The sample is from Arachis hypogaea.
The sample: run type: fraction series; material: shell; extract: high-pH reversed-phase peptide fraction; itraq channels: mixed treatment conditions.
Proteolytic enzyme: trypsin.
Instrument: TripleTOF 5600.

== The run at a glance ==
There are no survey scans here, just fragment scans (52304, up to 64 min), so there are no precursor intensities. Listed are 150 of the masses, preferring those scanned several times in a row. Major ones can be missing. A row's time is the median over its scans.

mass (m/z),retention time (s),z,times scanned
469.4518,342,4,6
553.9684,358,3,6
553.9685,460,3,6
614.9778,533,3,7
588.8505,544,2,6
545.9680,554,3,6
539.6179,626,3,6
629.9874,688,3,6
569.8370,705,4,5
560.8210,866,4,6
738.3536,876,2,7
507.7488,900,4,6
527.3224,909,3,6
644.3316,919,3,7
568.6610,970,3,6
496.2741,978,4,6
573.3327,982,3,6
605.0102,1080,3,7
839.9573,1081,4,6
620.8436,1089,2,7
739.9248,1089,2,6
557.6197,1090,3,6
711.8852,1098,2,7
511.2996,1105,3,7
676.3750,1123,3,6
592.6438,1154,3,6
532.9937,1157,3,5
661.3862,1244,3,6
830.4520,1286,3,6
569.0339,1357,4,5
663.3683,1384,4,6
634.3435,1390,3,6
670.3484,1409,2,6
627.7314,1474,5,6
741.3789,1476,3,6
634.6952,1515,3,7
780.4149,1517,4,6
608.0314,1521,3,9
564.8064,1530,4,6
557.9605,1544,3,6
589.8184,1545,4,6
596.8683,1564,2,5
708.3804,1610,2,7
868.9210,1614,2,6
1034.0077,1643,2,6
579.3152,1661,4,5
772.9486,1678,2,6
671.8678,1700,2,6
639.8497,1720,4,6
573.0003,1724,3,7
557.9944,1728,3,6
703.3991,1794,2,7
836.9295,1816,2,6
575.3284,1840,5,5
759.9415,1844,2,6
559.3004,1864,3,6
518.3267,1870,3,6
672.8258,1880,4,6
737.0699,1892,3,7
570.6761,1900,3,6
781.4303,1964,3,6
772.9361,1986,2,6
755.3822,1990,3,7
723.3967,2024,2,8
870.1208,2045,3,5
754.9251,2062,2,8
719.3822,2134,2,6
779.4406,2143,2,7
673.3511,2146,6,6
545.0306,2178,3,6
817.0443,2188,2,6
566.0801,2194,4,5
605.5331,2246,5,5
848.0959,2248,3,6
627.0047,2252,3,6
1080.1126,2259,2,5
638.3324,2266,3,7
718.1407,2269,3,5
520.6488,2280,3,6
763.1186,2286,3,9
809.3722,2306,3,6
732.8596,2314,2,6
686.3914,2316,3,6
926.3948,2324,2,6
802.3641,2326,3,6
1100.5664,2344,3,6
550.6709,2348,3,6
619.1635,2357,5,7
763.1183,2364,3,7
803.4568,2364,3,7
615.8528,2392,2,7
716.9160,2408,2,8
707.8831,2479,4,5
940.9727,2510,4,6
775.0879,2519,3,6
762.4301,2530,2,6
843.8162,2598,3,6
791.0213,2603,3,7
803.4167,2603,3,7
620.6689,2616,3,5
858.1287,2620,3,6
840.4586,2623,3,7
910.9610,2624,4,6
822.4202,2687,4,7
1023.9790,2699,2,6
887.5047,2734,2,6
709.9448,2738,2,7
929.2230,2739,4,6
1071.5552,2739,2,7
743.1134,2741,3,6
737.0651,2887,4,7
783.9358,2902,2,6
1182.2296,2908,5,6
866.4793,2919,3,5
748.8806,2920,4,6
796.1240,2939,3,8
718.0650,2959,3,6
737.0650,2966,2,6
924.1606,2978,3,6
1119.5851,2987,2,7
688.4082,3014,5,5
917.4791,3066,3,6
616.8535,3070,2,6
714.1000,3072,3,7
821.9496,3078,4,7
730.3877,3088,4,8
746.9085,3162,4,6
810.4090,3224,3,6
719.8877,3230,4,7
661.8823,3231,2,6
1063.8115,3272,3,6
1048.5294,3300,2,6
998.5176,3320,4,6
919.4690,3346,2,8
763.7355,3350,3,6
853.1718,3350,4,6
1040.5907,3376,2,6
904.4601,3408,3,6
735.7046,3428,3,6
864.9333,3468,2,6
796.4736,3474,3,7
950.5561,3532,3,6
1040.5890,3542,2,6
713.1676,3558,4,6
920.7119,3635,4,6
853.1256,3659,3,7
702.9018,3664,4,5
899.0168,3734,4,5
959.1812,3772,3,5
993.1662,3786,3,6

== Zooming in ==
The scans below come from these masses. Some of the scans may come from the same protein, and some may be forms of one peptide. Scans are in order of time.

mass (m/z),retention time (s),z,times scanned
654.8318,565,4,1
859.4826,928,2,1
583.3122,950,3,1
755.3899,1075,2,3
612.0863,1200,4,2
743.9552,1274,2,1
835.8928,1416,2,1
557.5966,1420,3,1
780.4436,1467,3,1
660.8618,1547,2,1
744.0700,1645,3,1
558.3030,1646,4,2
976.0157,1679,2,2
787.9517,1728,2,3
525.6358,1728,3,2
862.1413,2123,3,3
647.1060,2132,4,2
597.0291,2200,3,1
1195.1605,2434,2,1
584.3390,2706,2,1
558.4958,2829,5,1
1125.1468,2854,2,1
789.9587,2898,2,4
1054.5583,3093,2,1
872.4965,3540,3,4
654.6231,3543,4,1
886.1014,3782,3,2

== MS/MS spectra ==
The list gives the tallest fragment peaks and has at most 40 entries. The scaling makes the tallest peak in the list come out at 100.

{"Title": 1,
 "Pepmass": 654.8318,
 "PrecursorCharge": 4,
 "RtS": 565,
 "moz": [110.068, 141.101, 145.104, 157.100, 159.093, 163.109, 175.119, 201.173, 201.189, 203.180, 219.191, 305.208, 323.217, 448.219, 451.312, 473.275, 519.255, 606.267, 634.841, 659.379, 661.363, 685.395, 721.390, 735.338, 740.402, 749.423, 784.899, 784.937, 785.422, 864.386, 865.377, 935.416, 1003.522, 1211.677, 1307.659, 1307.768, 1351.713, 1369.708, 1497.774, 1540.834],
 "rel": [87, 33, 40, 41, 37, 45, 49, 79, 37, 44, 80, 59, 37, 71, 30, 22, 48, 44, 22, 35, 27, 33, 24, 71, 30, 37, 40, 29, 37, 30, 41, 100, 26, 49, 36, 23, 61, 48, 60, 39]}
Fragment matches:
175.119 → y1 +R
448.219 → y4 +GSE
519.255 → y5 +A
735.338 → y7 +ES
864.386 → y8 +E
935.416 → y9 +A
1211.677 → b5
634.841 → b6++ +G
1497.774 → b9 +TAG
749.423 → b9++
784.937 → b10++ +A
1351.713 → b7-H2O
740.402 → b9-H2O++
Candidate peptides:
1. (+304.21)-K(+304.21)TEEDGTAGAIAEESAGSER 99%
Protein: Inositol-tetrakisphosphate 1-kinase (ITPK1, A0A0U3DVB5)

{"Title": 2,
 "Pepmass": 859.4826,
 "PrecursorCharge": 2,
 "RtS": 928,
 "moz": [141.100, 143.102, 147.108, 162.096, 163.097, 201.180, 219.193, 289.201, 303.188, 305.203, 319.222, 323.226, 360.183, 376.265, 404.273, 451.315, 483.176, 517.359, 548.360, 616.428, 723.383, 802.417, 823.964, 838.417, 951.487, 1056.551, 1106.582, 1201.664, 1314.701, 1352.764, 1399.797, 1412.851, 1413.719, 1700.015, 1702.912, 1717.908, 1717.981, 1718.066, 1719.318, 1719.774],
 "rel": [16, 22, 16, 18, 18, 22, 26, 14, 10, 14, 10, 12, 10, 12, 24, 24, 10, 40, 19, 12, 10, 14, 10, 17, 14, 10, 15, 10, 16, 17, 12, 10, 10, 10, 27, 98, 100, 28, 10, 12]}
Fragment matches: none
Candidate peptides: not identified

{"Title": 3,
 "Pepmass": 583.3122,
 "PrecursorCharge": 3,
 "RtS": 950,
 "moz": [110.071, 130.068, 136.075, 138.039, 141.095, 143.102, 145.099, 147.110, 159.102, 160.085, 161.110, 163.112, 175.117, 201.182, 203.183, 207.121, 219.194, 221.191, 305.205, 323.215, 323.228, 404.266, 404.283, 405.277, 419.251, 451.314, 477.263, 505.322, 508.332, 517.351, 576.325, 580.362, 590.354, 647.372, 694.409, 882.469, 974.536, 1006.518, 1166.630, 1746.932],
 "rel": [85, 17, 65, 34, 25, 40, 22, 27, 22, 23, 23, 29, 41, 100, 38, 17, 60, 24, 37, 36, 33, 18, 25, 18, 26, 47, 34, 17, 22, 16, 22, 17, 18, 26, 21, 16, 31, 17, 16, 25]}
Fragment matches: none
Candidate peptides: none found

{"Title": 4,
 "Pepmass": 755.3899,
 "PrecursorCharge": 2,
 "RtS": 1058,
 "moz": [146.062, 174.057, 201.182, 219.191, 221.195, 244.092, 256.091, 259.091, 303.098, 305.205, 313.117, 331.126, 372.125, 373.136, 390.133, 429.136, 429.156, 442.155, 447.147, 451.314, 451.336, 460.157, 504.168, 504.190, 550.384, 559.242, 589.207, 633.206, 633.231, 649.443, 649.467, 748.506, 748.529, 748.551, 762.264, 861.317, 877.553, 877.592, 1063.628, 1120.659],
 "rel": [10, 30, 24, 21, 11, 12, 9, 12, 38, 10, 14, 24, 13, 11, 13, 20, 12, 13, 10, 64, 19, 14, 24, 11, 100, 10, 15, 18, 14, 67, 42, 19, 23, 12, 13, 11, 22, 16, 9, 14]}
Fragment matches:
451.314 → y1 +K(+304.21)
550.384 → y2 +V
649.443 → y3 +V
748.529 → y4 +V
877.553 → y5 +E
1063.628 → y7 +GE
1120.659 → y8 +G
174.057 → b1 +(+42.01)-M
303.098 → b2 +E
390.133 → b3 +S
447.147 → b4 +G
504.168 → b5 +G
633.206 → b6 +E
762.264 → b7 +E
861.317 → b8 +V
372.125 → b3-H2O
429.136 → b4-H2O
146.062 → a1
244.092 → int(GGE)
259.091 → int(EE)
Candidate peptides:
1. (+42.01)-MESGGEEVVVK(+304.21) 99%
Protein: Histone-binding protein RBBP4-like N-terminal domain-containing protein (Ahy_A01g001610, A0A445EPA4)

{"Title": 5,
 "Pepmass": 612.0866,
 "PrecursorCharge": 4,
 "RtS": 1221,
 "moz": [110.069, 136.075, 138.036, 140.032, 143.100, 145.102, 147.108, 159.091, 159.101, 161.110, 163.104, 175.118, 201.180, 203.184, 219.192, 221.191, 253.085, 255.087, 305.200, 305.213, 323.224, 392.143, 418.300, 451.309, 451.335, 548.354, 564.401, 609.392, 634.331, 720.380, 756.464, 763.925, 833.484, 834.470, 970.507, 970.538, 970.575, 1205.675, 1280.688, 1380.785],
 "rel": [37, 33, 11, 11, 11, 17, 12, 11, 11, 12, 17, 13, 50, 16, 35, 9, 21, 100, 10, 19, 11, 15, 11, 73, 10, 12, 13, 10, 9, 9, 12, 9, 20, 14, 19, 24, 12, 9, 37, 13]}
Fragment matches: none
Candidate peptides: no reliable match

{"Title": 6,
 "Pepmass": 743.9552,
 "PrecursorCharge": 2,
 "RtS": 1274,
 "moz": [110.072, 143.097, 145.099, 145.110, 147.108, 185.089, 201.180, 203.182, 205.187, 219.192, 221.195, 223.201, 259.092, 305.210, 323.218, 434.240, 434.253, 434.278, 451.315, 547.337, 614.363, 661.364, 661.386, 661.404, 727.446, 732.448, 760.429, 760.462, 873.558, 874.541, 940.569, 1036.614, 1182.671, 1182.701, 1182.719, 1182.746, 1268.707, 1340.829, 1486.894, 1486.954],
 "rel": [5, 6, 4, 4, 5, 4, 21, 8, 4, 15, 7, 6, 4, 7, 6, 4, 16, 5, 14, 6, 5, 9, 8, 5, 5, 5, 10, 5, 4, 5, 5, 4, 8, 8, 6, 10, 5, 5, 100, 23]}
Fragment matches:
451.315 → y1 +K(+304.21)
940.569 → y5
434.253 → b1 +(+304.21)-E
547.337 → b2 +L
661.386 → b3 +N
760.462 → b4 +V
1036.614 → b6 +LY
732.448 → a4
1486.894 → p
305.210 → intact tag
Candidate peptides:
1. (+304.21)-ELNVLYK(+304.21) 95%
Protein: Glutathione peroxidase (Ahy_B03g062450, A0A444ZUB3)

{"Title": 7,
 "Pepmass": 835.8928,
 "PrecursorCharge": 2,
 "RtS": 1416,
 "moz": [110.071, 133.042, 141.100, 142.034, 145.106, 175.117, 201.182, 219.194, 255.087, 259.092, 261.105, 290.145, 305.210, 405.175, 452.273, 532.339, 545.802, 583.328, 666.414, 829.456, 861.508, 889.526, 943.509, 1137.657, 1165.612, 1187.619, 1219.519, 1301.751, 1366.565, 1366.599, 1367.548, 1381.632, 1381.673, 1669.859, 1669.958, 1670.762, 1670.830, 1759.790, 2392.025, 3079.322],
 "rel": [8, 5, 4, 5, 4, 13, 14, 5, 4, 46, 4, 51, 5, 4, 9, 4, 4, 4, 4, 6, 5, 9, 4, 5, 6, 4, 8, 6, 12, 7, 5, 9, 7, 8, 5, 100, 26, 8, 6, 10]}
Fragment matches:
175.117 → y1 +R
290.145 → y2 +D
405.175 → y3 +N(+0.98)
1219.519 → y9
452.273 → b1 +(+304.21)-F
666.414 → b3 +TI
943.509 → b5 +YN
1381.632 → b8 +YC(+57.02)N(+0.98)
1670.762 → p
133.042 → imm. C(cam)
305.210 → intact tag
Candidate peptides:
1. (+304.21)-FTIYNYC(+57.02)N(+0.98)DR 99%
Protein: Xyloglucan endotransglucosylase/hydrolase (Ahy_B06g084386, A0A444YRT1)

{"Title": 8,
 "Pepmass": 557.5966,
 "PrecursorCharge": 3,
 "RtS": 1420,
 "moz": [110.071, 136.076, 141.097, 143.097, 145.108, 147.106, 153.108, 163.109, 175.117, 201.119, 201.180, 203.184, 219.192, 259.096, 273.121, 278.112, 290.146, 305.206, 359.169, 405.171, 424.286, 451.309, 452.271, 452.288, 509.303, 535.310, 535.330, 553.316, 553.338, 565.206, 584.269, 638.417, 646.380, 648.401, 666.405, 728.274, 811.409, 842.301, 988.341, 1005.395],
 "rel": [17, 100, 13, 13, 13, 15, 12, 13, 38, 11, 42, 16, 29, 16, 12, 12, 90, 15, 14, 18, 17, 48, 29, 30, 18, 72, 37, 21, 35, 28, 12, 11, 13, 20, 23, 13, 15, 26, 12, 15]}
The same neutral mass as scan 7, at another charge and at about the same time. The peaks in common include that scan's b3, y1, y2 and y3.
Fragment matches:
175.117 → y1 +R
290.146 → y2 +D
405.171 → y3 +N(+0.98)
565.206 → y4 +C(+57.02)
728.274 → y5 +Y
842.301 → y6 +N
452.288 → b1 +(+304.21)-F
553.338 → b2 +T
666.405 → b3 +I
273.121 → y2-NH3
988.341 → y7-NH3
535.310 → b2-H2O
648.401 → b3-H2O
424.286 → a1
638.417 → a3
278.112 → int(YN)
136.076 → imm. Y
Candidate peptides:
1. (+304.21)-FTIYNYC(+57.02)N(+0.98)DR 99%
Protein: Xyloglucan endotransglucosylase/hydrolase (Ahy_B06g084386, A0A444YRT1)

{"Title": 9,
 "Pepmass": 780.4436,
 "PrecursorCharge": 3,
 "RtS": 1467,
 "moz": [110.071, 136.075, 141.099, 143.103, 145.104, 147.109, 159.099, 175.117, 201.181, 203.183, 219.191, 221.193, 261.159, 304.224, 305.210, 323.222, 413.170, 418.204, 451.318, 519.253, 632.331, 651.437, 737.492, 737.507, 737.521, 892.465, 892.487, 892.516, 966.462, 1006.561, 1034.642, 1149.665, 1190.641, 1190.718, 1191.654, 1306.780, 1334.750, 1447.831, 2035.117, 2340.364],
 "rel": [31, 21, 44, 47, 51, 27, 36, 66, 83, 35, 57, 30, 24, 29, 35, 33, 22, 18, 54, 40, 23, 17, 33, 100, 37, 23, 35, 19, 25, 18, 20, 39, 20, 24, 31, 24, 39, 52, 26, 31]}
Fragment matches:
175.117 → y1 +R
418.204 → y4 +AGD
519.253 → y5 +T
632.331 → y6 +L
892.487 → y8 +IF
1190.641 → y11 +GQL
737.507 → b1 +(+304.21)-K(+304.21)
1034.642 → b4 +PAE
1149.665 → b5 +D
1334.750 → b7 +GQ
1447.831 → b8 +L
305.210 → intact tag
Candidate peptides:
1. (+304.21)-K(+304.21)PAEDGQLIFLTAGDR 99%
Protein: Glyoxylate/succinic semialdehyde reductase (Ahy_A08g038966, A0A445BUV7)

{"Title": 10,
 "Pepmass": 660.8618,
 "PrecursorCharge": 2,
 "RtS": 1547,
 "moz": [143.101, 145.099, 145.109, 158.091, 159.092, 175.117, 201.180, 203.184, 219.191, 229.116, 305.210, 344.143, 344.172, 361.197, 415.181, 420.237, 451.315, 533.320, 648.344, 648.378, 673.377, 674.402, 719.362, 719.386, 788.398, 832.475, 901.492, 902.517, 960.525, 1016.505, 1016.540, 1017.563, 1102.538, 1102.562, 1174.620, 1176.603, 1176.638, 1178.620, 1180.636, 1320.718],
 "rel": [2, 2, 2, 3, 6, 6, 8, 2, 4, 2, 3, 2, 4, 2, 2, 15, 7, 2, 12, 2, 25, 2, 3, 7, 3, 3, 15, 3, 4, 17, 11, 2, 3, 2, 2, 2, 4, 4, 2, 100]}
Fragment matches:
175.117 → y1 +R
361.197 → y2 +W
673.377 → y5 +ALQ
788.398 → y6 +D
901.492 → y7 +L
420.237 → b1 +(+304.21)-D
533.320 → b2 +L
648.344 → b3 +D
719.386 → b4 +A
832.475 → b5 +L
960.525 → b6 +Q
158.091 → y1-NH3
344.172 → y2-NH3
1320.718 → p
159.092 → imm. W
305.210 → intact tag
Candidate peptides:
1. (+304.21)-DLDALQWR 99%
Protein: Xyloglucan endotransglucosylase/hydrolase (Ahy_B06g084386, A0A444YRT1)

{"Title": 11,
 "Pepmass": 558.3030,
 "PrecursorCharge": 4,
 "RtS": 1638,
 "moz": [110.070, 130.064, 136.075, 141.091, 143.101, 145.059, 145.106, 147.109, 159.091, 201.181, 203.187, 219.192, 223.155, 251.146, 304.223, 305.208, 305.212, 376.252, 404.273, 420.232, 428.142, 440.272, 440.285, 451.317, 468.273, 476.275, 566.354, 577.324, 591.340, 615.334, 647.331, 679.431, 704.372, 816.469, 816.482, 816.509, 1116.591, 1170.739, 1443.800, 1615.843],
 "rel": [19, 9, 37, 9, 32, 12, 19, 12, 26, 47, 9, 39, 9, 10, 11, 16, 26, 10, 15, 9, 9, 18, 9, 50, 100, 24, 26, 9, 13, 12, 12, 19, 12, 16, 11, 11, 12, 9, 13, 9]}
Fragment matches:
451.317 → y1 +K(+304.21)
566.354 → y2 +D
679.431 → y3 +L
816.482 → y4 +H
1443.800 → y10
1615.843 → y12 +N(+0.98)G
468.273 → b1 +(+304.21)-Y
615.334 → b2 +F
440.285 → a1
110.070 → imm. H
136.075 → imm. Y
305.212 → intact tag
Candidate peptides:
1. (+304.21)-YFN(+0.98)GGSEIQLHLDK(+304.21) 80%
2. (+304.21)-YFNGGSEIQ(+0.98)LHLDK(+304.21) 5%
Same sequence; the site is what is uncertain.
Protein: Xyloglucan endotransglucosylase/hydrolase (Ahy_B06g084386, A0A444YRT1)

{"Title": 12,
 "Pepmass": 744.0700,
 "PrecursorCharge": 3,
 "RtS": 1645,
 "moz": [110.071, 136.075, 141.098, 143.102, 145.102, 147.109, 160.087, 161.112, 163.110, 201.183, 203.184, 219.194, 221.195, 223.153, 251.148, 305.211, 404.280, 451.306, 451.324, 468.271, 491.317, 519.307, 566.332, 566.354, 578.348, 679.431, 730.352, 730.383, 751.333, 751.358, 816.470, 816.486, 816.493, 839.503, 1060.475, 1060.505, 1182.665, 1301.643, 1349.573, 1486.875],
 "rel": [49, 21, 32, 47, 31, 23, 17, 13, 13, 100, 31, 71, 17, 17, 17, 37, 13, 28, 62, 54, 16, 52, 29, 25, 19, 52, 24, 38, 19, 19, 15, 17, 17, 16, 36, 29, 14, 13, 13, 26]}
Fragment matches:
451.324 → y1 +K(+304.21)
566.354 → y2 +D
679.431 → y3 +L
816.486 → y4 +H
468.271 → b1 +(+304.21)-Y
730.383 → b3 +FN(+0.98)
1060.475 → b7
1301.643 → b9 +IQ
110.071 → imm. H
136.075 → imm. Y
Candidate peptides:
1. (+304.21)-YFN(+0.98)GGSEIQLHLDK(+304.21) 98%
Protein: Xyloglucan endotransglucosylase/hydrolase (Ahy_B06g084386, A0A444YRT1)

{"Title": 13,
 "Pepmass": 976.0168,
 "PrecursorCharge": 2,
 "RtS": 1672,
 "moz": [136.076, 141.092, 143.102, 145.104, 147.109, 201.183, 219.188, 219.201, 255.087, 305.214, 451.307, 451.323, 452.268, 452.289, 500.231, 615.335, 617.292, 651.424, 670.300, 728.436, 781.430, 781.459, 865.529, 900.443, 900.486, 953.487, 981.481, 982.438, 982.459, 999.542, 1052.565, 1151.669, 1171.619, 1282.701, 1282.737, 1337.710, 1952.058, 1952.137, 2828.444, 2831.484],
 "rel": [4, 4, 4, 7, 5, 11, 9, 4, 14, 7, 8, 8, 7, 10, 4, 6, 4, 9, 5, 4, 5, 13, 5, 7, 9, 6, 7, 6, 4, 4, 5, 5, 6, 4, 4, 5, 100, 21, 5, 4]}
Fragment matches:
451.323 → y1 +K(+304.21)
781.459 → y5
452.289 → b1 +(+304.21)-F
615.335 → b2 +Y
728.436 → b3 +L
900.486 → b5 +GD
999.542 → b6 +V
136.076 → imm. Y
305.214 → intact tag
Candidate peptides:
1. (+304.21)-FYLGDVGNGAAMK(+304.21) 90%
Protein: Glyoxylate/succinic semialdehyde reductase (Ahy_A08g038966, A0A445BUV7)

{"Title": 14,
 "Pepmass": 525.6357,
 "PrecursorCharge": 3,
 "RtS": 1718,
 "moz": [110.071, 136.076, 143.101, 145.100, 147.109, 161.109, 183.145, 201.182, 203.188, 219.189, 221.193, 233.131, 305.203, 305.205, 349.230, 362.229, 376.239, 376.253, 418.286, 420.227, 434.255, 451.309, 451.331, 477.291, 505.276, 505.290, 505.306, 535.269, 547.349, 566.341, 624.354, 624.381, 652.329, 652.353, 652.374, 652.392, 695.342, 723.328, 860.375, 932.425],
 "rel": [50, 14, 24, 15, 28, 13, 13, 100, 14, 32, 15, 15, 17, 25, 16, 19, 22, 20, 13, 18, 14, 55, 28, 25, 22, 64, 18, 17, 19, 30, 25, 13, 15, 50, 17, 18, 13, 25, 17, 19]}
Fragment matches:
566.341 → y2 +DK(+304.21)
376.253 → b1 +(+304.21)-A
505.290 → b2 +E
652.353 → b3 +F
477.291 → a2
624.354 → a3
Candidate peptides:
1. (+304.21)-AEFPIFDK(+304.21) 95%
Protein: Glutathione peroxidase (Ahy_B03g062450, A0A444ZUB3)

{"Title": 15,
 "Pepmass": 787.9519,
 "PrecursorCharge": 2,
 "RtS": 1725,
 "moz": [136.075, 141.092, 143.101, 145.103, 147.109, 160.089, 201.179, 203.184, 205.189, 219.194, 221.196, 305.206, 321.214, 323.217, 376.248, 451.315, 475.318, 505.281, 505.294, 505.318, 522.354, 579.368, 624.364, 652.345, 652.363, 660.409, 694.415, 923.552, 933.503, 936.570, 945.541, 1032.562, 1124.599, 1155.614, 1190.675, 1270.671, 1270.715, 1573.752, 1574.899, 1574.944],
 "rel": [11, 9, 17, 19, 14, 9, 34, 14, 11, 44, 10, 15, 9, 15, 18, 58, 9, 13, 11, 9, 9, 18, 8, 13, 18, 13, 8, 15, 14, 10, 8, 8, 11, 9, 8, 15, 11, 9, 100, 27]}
Same neutral mass as scan 14, at another charge and at about the same time. Recurring here: that scan's b1, b2 and b3.
Fragment matches:
451.315 → y1 +K(+304.21)
923.552 → y5
376.248 → b1 +(+304.21)-A
505.294 → b2 +E
652.363 → b3 +F
1124.599 → b7
624.364 → a3
1574.899 → p
505.281 → int(FPIF)
Candidate peptides:
1. (+304.21)-AEFPIFDK(+304.21) 90%
Protein: Glutathione peroxidase (Ahy_B03g062450, A0A444ZUB3)

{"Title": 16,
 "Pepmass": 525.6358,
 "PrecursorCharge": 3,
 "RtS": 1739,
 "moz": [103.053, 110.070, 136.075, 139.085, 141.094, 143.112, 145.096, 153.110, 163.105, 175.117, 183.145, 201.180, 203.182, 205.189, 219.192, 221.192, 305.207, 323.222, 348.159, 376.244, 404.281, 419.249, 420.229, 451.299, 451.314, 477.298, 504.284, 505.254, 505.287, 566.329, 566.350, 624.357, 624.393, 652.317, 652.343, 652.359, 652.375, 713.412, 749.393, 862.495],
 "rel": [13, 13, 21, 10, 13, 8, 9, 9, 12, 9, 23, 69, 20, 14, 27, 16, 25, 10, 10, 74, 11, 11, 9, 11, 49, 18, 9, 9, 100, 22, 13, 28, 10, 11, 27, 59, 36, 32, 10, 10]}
Same precursor as scan 14 and at about the same time. Shared peaks include scan 14's b1, b2, b3 and y2.
Fragment matches:
451.314 → y1 +K(+304.21)
566.350 → y2 +D
713.412 → y3 +F
376.244 → b1 +(+304.21)-A
505.287 → b2 +E
652.359 → b3 +F
862.495 → b5 +PI
477.298 → a2
624.357 → a3
Candidate peptides:
1. (+304.21)-AEFPIFDK(+304.21) 99%
Protein: Glutathione peroxidase (Ahy_B03g062450, A0A444ZUB3)

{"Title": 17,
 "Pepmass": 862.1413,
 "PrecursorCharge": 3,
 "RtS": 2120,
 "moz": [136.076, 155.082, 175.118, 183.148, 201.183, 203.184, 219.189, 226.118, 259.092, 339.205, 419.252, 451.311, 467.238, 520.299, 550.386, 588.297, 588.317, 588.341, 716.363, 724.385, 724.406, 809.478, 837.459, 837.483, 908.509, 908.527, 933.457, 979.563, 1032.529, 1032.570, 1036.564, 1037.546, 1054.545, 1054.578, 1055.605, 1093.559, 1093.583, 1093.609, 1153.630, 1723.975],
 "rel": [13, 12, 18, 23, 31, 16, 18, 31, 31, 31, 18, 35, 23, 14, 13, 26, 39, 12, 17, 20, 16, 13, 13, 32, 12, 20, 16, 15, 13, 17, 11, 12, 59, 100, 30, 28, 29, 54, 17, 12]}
Fragment matches:
175.118 → y1 +R
588.317 → y6
716.363 → y7 +Q
1054.578 → y10 +PQL
1153.630 → y11 +V
419.252 → b1 +(+304.21)-N
520.299 → b2 +T
724.385 → b4 +FG
837.483 → b5 +L
908.509 → b6 +A
979.563 → b7 +A
1036.564 → b8 +G
1093.583 → b9 +G
1037.546 → y10-NH3
809.478 → a5
Candidate peptides:
1. (+304.21)-NTFGLAAGGPLQVPQLQPGTSAR 99%
Protein: Beta-adaptin-like protein (Ahy_A03g016193, A0A445E2J5)

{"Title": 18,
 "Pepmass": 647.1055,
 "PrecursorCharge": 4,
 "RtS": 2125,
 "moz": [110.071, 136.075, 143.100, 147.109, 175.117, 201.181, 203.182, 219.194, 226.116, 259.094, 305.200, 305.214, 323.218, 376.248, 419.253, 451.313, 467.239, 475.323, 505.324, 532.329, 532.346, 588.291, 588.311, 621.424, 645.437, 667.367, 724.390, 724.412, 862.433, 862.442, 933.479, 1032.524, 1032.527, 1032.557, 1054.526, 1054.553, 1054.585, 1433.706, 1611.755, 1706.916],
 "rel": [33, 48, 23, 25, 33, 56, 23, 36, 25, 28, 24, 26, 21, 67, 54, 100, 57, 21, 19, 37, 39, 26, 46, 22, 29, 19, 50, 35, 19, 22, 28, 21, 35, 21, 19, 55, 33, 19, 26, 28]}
Fragment matches:
175.117 → y1 +R
588.311 → y6
1054.553 → y10
419.253 → b1 +(+304.21)-N
667.367 → b3 +TF
724.390 → b4 +G
Candidate peptides:
1. (+304.21)-NTFGLAAGGPLQVPQLQPGTSAR as its M+1 isotope 80%
2. (+304.21)-NTFGLAAGGPLQ(+0.98)VPQLQPGTSAR 10%
The extra dalton could be deamidation or an isotope peak.
Protein: Beta-adaptin-like protein (Ahy_A03g016193, A0A445E2J5)

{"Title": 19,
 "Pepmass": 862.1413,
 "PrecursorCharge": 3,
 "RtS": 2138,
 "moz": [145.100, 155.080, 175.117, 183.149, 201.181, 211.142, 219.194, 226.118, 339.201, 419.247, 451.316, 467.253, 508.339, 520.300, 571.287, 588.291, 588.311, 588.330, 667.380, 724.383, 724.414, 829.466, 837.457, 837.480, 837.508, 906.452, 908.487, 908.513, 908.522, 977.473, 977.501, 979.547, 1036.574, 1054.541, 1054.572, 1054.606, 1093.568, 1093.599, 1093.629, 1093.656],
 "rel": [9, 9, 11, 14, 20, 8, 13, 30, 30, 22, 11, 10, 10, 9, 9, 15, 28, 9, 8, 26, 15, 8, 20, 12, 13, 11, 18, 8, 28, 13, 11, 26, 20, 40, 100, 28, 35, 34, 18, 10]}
Same precursor as scan 17 and at about the same time. Shared peaks include that scan's b5, b6, b7, b8, b9, y1, y6 and y10.
Fragment matches:
175.117 → y1 +R
588.311 → y6
829.466 → y8 +LQ
1054.572 → y10 +PQ
520.300 → b2 +(+304.21)-NT
667.380 → b3 +F
724.383 → b4 +G
837.480 → b5 +L
908.513 → b6 +A
979.547 → b7 +A
1036.574 → b8 +G
1093.599 → b9 +G
571.287 → y6-NH3
339.201 → int(PLQ)
Candidate peptides:
1. (+304.21)-NTFGLAAGGPLQVPQLQPGTSAR 99%
Protein: Beta-adaptin-like protein (Ahy_A03g016193, A0A445E2J5)

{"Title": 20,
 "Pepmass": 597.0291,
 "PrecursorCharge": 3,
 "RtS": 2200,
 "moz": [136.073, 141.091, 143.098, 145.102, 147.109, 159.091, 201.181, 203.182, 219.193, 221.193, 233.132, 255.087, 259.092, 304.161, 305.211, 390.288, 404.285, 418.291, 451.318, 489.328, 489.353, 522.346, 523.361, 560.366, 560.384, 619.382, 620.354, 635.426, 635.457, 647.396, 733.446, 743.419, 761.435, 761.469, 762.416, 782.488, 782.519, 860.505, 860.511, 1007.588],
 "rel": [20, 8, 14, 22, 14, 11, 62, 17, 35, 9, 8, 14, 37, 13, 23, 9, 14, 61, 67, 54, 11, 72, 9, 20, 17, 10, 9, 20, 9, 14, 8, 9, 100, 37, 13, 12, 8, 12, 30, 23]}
Fragment matches:
451.318 → y1 +K(+304.21)
522.346 → y2 +A
635.426 → y3 +I
782.519 → y4 +F
418.291 → b1 +(+304.21)-L
489.328 → b2 +A
560.366 → b3 +A
647.396 → b4 +S
761.435 → b5 +N
860.511 → b6 +V
1007.588 → b7 +F
743.419 → b5-H2O
733.446 → a5
305.211 → intact tag
Candidate peptides:
1. (+304.21)-LAASNVFFIAK(+304.21) 99%
Protein: Beta-adaptin-like protein (Ahy_A03g016193, A0A445E2J5)

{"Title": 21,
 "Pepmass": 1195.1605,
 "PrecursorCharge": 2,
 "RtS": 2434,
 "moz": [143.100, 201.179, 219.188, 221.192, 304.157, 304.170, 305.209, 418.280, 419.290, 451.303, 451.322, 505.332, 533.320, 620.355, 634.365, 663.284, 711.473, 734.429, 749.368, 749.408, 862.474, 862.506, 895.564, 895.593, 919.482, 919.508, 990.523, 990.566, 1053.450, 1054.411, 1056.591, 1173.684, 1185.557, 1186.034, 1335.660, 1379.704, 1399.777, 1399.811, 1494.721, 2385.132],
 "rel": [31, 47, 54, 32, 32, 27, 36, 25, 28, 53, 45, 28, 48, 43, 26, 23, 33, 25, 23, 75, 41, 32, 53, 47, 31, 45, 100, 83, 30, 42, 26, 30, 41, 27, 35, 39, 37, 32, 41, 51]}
Fragment matches:
451.322 → y1 +K(+304.21)
711.473 → y3 +FL
895.593 → y5 +AI
1173.684 → y7 +YN(+0.98)
1399.777 → y9 +PE
505.332 → b2 +(+304.21)-SL
634.365 → b3 +E
749.408 → b4 +D
862.474 → b5 +L
919.508 → b6 +G
990.523 → b7 +A
1379.704 → b10 +PEY
1494.721 → b11 +N(+0.98)
Candidate peptides:
1. (+304.21)-SLEDLGAPEYN(+0.98)AIFLK(+304.21) 99%
Protein: MI domain-containing protein (Ahy_B01g054119, A0A445ATC1)

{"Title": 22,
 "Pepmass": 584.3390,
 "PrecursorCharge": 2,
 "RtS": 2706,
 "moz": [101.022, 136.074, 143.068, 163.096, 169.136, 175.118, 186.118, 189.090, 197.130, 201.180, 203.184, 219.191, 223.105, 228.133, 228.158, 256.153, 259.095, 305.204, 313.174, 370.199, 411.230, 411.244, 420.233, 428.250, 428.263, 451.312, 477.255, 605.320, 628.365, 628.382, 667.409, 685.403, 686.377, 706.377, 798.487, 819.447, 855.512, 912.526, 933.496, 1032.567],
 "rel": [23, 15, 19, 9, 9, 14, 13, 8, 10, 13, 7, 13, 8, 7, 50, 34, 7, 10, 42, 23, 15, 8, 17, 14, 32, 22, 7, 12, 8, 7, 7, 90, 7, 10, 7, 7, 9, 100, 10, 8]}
Fragment matches:
175.118 → y1 +R
685.403 → y7
798.487 → y8 +L
370.199 → b3 +(+42.01)-VEV
Candidate peptides:
1. (+42.01)-VEVLAVVPGSR 35%
Protein: SWIM-type domain-containing protein (Ahy_A06g026869, A0A445CLV5), if the peptide is right

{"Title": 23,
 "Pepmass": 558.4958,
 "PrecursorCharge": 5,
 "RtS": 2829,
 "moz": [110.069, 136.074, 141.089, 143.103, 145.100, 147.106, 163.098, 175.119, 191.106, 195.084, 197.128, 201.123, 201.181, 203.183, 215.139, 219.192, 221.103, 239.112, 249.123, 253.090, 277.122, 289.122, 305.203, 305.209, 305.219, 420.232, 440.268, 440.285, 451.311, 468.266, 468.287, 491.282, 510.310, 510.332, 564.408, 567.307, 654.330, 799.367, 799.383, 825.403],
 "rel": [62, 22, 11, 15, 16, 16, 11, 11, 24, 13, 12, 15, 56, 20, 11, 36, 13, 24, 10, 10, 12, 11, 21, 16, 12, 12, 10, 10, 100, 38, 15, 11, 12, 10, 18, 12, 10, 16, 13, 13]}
Fragment matches:
451.311 → y1 +K(+304.21)
564.408 → y2 +L
799.383 → b4
440.285 → a1
110.069 → imm. H
136.074 → imm. Y
Candidate peptides:
1. (+304.21)-YTDDM(+15.99)ELDDAVHTAILTLK(+304.21) 60%
Protein: Proteasome alpha-type subunits domain-containing protein (Ahy_A07g036828, A0A445CH21), if the peptide is right

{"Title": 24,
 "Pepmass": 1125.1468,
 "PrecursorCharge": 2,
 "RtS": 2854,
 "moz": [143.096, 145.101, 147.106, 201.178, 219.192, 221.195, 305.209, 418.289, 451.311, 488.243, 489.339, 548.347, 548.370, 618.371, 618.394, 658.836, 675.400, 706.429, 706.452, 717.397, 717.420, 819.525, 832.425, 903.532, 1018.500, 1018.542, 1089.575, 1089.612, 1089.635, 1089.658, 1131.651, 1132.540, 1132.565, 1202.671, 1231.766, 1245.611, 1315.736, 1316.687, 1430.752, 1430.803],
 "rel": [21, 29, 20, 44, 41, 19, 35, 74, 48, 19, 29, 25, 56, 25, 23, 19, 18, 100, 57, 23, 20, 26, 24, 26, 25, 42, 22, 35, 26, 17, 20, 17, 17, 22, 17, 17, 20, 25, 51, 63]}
Fragment matches:
451.311 → y1 +K(+304.21)
706.429 → y4 +PSA
819.525 → y5 +I
1231.766 → y9
418.289 → b1 +(+304.21)-L
489.339 → b2 +A
618.371 → b3 +E
675.400 → b4 +G
1018.542 → b7 +LDD
1202.671 → b9 +LA
1315.736 → b10 +L
1430.752 → b11 +D
Candidate peptides:
1. (+304.21)-LAEGLDDLALDIPSAK(+304.21) 99%
Protein: MI domain-containing protein (Ahy_B01g054119, A0A445ATC1)

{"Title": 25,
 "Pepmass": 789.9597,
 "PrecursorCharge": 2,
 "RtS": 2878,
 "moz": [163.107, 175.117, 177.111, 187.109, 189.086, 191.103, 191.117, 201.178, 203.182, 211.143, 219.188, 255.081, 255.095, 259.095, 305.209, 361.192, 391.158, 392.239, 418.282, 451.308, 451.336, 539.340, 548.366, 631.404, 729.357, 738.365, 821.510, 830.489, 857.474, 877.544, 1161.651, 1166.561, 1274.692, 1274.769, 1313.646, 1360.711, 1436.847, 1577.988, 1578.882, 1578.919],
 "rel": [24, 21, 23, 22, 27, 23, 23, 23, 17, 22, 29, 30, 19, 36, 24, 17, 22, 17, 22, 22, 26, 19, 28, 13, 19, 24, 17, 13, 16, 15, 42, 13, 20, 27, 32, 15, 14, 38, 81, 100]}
Fragment matches:
175.117 → y1 +R
830.489 → y7
1161.651 → y10 +SML
1274.692 → b9-NH3
1578.919 → p
Candidate peptides:
1. (+304.21)-ISMLQVVSELR 90%
Protein: Inositol-tetrakisphosphate 1-kinase (ITPK1, A0A0U3DVB5)

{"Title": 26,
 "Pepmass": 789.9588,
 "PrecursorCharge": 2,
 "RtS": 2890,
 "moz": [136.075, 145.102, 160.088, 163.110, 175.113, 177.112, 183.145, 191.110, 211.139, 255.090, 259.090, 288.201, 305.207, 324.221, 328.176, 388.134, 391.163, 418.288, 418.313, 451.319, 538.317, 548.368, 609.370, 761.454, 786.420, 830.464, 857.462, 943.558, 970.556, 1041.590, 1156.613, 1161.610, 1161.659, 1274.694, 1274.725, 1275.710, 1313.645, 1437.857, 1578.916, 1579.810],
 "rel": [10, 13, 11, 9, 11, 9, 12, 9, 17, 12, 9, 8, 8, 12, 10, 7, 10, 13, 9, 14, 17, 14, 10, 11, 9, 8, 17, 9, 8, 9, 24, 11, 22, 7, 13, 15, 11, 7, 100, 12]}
Fragment matches:
288.201 → y2 +LR
830.464 → y7
943.558 → y8 +L
1161.610 → y10 +SM
1274.694 → b9-NH3
1578.916 → p
Candidate peptides:
1. (+304.21)-ISMLQVVSELR 90%
Protein: Inositol-tetrakisphosphate 1-kinase (ITPK1, A0A0U3DVB5)

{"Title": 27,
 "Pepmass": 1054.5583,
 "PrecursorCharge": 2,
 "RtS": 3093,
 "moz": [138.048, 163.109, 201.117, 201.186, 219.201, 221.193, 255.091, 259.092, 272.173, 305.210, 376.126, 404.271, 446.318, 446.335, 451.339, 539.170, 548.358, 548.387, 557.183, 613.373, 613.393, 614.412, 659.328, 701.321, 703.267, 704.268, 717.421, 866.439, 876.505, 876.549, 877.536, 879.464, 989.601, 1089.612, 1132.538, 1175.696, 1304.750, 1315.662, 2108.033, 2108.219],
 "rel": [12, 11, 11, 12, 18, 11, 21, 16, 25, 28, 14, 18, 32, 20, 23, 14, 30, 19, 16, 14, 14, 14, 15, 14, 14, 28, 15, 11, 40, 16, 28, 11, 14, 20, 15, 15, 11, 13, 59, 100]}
Fragment matches: none
Candidate peptides: none found

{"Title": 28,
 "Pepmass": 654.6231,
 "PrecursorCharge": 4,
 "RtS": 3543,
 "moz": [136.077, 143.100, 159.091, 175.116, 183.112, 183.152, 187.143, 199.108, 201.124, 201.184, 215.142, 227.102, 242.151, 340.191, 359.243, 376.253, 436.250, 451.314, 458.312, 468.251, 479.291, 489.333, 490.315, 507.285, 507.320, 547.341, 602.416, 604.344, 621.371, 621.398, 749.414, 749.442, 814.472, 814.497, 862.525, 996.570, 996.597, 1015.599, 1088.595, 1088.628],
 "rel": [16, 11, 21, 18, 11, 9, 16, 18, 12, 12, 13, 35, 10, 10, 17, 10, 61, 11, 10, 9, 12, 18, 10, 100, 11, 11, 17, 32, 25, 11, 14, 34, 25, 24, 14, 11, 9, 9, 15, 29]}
Fragment matches:
175.116 → y1 +R
359.243 → y3 +AL
458.312 → y4 +V
621.371 → y5 +Y
749.442 → y6 +Q
862.525 → y7 +I
1088.595 → y9 +PE
436.250 → b1 +(+304.21)-M
507.285 → b2 +A
604.344 → b3 +P
814.472 → b5 +PL
996.597 → b7-H2O
479.291 → a2
183.112 → int(VT-H2O)
199.108 → int(EP-CO)
201.124 → int(VT)
227.102 → int(EP)
242.151 → int(IQ)
621.398 → int(PPLVTL)
136.077 → imm. Y
Candidate peptides:
1. (+304.21)-MAPPLVTLLSAEPEIQYVALR 99%
Protein: Beta-adaptin-like protein (Ahy_A03g016193, A0A445E2J5)

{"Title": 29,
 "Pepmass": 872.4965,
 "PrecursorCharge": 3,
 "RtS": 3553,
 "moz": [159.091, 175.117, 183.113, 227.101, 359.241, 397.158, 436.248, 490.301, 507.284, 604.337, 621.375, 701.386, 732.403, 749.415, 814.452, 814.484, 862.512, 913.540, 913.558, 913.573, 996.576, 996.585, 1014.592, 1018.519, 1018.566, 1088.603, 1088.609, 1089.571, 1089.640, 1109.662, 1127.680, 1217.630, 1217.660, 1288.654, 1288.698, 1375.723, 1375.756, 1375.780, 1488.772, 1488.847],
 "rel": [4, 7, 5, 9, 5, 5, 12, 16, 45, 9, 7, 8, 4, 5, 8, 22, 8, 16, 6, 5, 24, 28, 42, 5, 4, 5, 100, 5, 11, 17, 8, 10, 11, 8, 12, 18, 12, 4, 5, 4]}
Same neutral mass as scan 28, at another charge and at about the same time. Shared peaks include scan 28's b2, b3, b5, y1, y3, y5, y7 and y9.
Fragment matches:
175.117 → y1 +R
359.241 → y3 +AL
621.375 → y5 +YV
862.512 → y7 +IQ
1088.609 → y9 +PE
1217.660 → y10 +E
1288.698 → y11 +A
1375.723 → y12 +S
436.248 → b1 +(+304.21)-M
507.284 → b2 +A
604.337 → b3 +P
701.386 → b4 +P
814.484 → b5 +L
913.540 → b6 +V
1014.592 → b7 +T
1127.680 → b8 +L
732.403 → y6-NH3
996.585 → b7-H2O
1109.662 → b8-H2O
227.101 → int(EP)
Candidate peptides:
1. (+304.21)-MAPPLVTLLSAEPEIQYVALR 99%
Protein: Beta-adaptin-like protein (Ahy_A03g016193, A0A445E2J5)

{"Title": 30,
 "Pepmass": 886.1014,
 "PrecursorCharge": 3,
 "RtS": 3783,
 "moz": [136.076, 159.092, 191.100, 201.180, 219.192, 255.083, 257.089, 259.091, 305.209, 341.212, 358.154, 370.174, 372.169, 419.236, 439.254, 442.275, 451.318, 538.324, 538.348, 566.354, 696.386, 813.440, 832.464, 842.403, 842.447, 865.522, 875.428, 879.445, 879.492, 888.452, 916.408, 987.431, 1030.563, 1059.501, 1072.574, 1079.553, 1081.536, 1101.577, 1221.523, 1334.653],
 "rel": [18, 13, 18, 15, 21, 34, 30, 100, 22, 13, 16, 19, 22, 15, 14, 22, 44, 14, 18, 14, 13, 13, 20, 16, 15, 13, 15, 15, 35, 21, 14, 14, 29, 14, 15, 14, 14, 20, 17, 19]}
Fragment matches: none
Candidate peptides: no reliable match

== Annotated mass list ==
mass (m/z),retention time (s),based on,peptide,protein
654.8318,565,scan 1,(+304.21)-K(+304.21)TEEDGTAGAIAEESAGSER,ITPK1
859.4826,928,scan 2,unassigned,-
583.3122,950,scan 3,unassigned,-
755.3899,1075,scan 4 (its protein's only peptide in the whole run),(+42.01)-MESGGEEVVVK(+304.21),Histone-binding protein RBBP4-like N-terminal domain-containing protein (A0A445EPA4) (rests on one peptide)
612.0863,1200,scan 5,unassigned,-
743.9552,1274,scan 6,(+304.21)-ELNVLYK(+304.21),Glutathione peroxidase (A0A444ZUB3)
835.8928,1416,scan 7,(+304.21)-FTIYNYC(+57.02)N(+0.98)DR,Xyloglucan endotransglucosylase/hydrolase (A0A444YRT1)
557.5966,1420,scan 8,(+304.21)-FTIYNYC(+57.02)N(+0.98)DR,Xyloglucan endotransglucosylase/hydrolase (A0A444YRT1)
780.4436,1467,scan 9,(+304.21)-K(+304.21)PAEDGQLIFLTAGDR,Glyoxylate/succinic semialdehyde reductase (A0A445BUV7)
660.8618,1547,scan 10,(+304.21)-DLDALQWR,Xyloglucan endotransglucosylase/hydrolase (A0A444YRT1)
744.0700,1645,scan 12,(+304.21)-YFN(+0.98)GGSEIQLHLDK(+304.21),Xyloglucan endotransglucosylase/hydrolase (A0A444YRT1)
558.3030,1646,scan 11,(+304.21)-YFN(+0.98)GGSEIQLHLDK(+304.21) (site uncertain),Xyloglucan endotransglucosylase/hydrolase (A0A444YRT1)
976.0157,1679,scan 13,(+304.21)-FYLGDVGNGAAMK(+304.21),Glyoxylate/succinic semialdehyde reductase (A0A445BUV7)
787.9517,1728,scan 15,(+304.21)-AEFPIFDK(+304.21),Glutathione peroxidase (A0A444ZUB3)
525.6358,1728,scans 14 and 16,(+304.21)-AEFPIFDK(+304.21),Glutathione peroxidase (A0A444ZUB3)
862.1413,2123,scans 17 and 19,(+304.21)-NTFGLAAGGPLQVPQLQPGTSAR,Beta-adaptin-like protein (A0A445E2J5)
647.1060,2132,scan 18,(+304.21)-NTFGLAAGGPLQVPQLQPGTSAR as its M+1 isotope (uncertain),Beta-adaptin-like protein (A0A445E2J5)
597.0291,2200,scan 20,(+304.21)-LAASNVFFIAK(+304.21),Beta-adaptin-like protein (A0A445E2J5)
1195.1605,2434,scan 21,(+304.21)-SLEDLGAPEYN(+0.98)AIFLK(+304.21),MI domain-containing protein (A0A445ATC1)
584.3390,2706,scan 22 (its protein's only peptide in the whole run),(+42.01)-VEVLAVVPGSR (only a guess),"SWIM-type domain-containing protein (A0A445CLV5), if the peptide is right (rests on one peptide)"
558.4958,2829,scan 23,(+304.21)-YTDDM(+15.99)ELDDAVHTAILTLK(+304.21) (uncertain),"Proteasome alpha-type subunits domain-containing protein (A0A445CH21), if the peptide is right"
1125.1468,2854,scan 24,(+304.21)-LAEGLDDLALDIPSAK(+304.21),MI domain-containing protein (A0A445ATC1)
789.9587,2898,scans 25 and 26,(+304.21)-ISMLQVVSELR,ITPK1
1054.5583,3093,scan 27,unassigned,-
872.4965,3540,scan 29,(+304.21)-MAPPLVTLLSAEPEIQYVALR,Beta-adaptin-like protein (A0A445E2J5)
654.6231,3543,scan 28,(+304.21)-MAPPLVTLLSAEPEIQYVALR,Beta-adaptin-like protein (A0A445E2J5)
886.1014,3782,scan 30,unassigned,-

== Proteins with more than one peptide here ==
- Scans 1, 25 and 26: 2 peptides of Inositol-tetrakisphosphate 1-kinase (ITPK1, A0A0U3DVB5). These scans cover residues 102-112 and 322-341 of its 382 residues.
- Scans 6, 14, 15 and 16: 2 peptides of Glutathione peroxidase (Ahy_B03g062450, A0A444ZUB3). These scans cover residues 82-88 and 126-133 of its 225 residues.
- Scans 7, 8, 10, 11 and 12: 3 peptides of Xyloglucan endotransglucosylase/hydrolase (Ahy_B06g084386, A0A444YRT1). These scans cover residues 51-64, 256-263 and 272-281 of its 297 residues.
- Scans 9 and 13: 2 peptides of Glyoxylate/succinic semialdehyde reductase (Ahy_A08g038966, A0A445BUV7). These scans cover residues 184-199 and 217-229 of its 350 residues.
- Scans 17, 18, 19, 20, 28 and 29: 3 peptides of Beta-adaptin-like protein (Ahy_A03g016193, A0A445E2J5). These scans cover residues 284-304, 714-736 and 823-833 of its 892 residues.
- Scans 21 and 24: 2 peptides of MI domain-containing protein (Ahy_B01g054119, A0A445ATC1). These scans cover residues 368-383 and 446-461 of its 954 residues.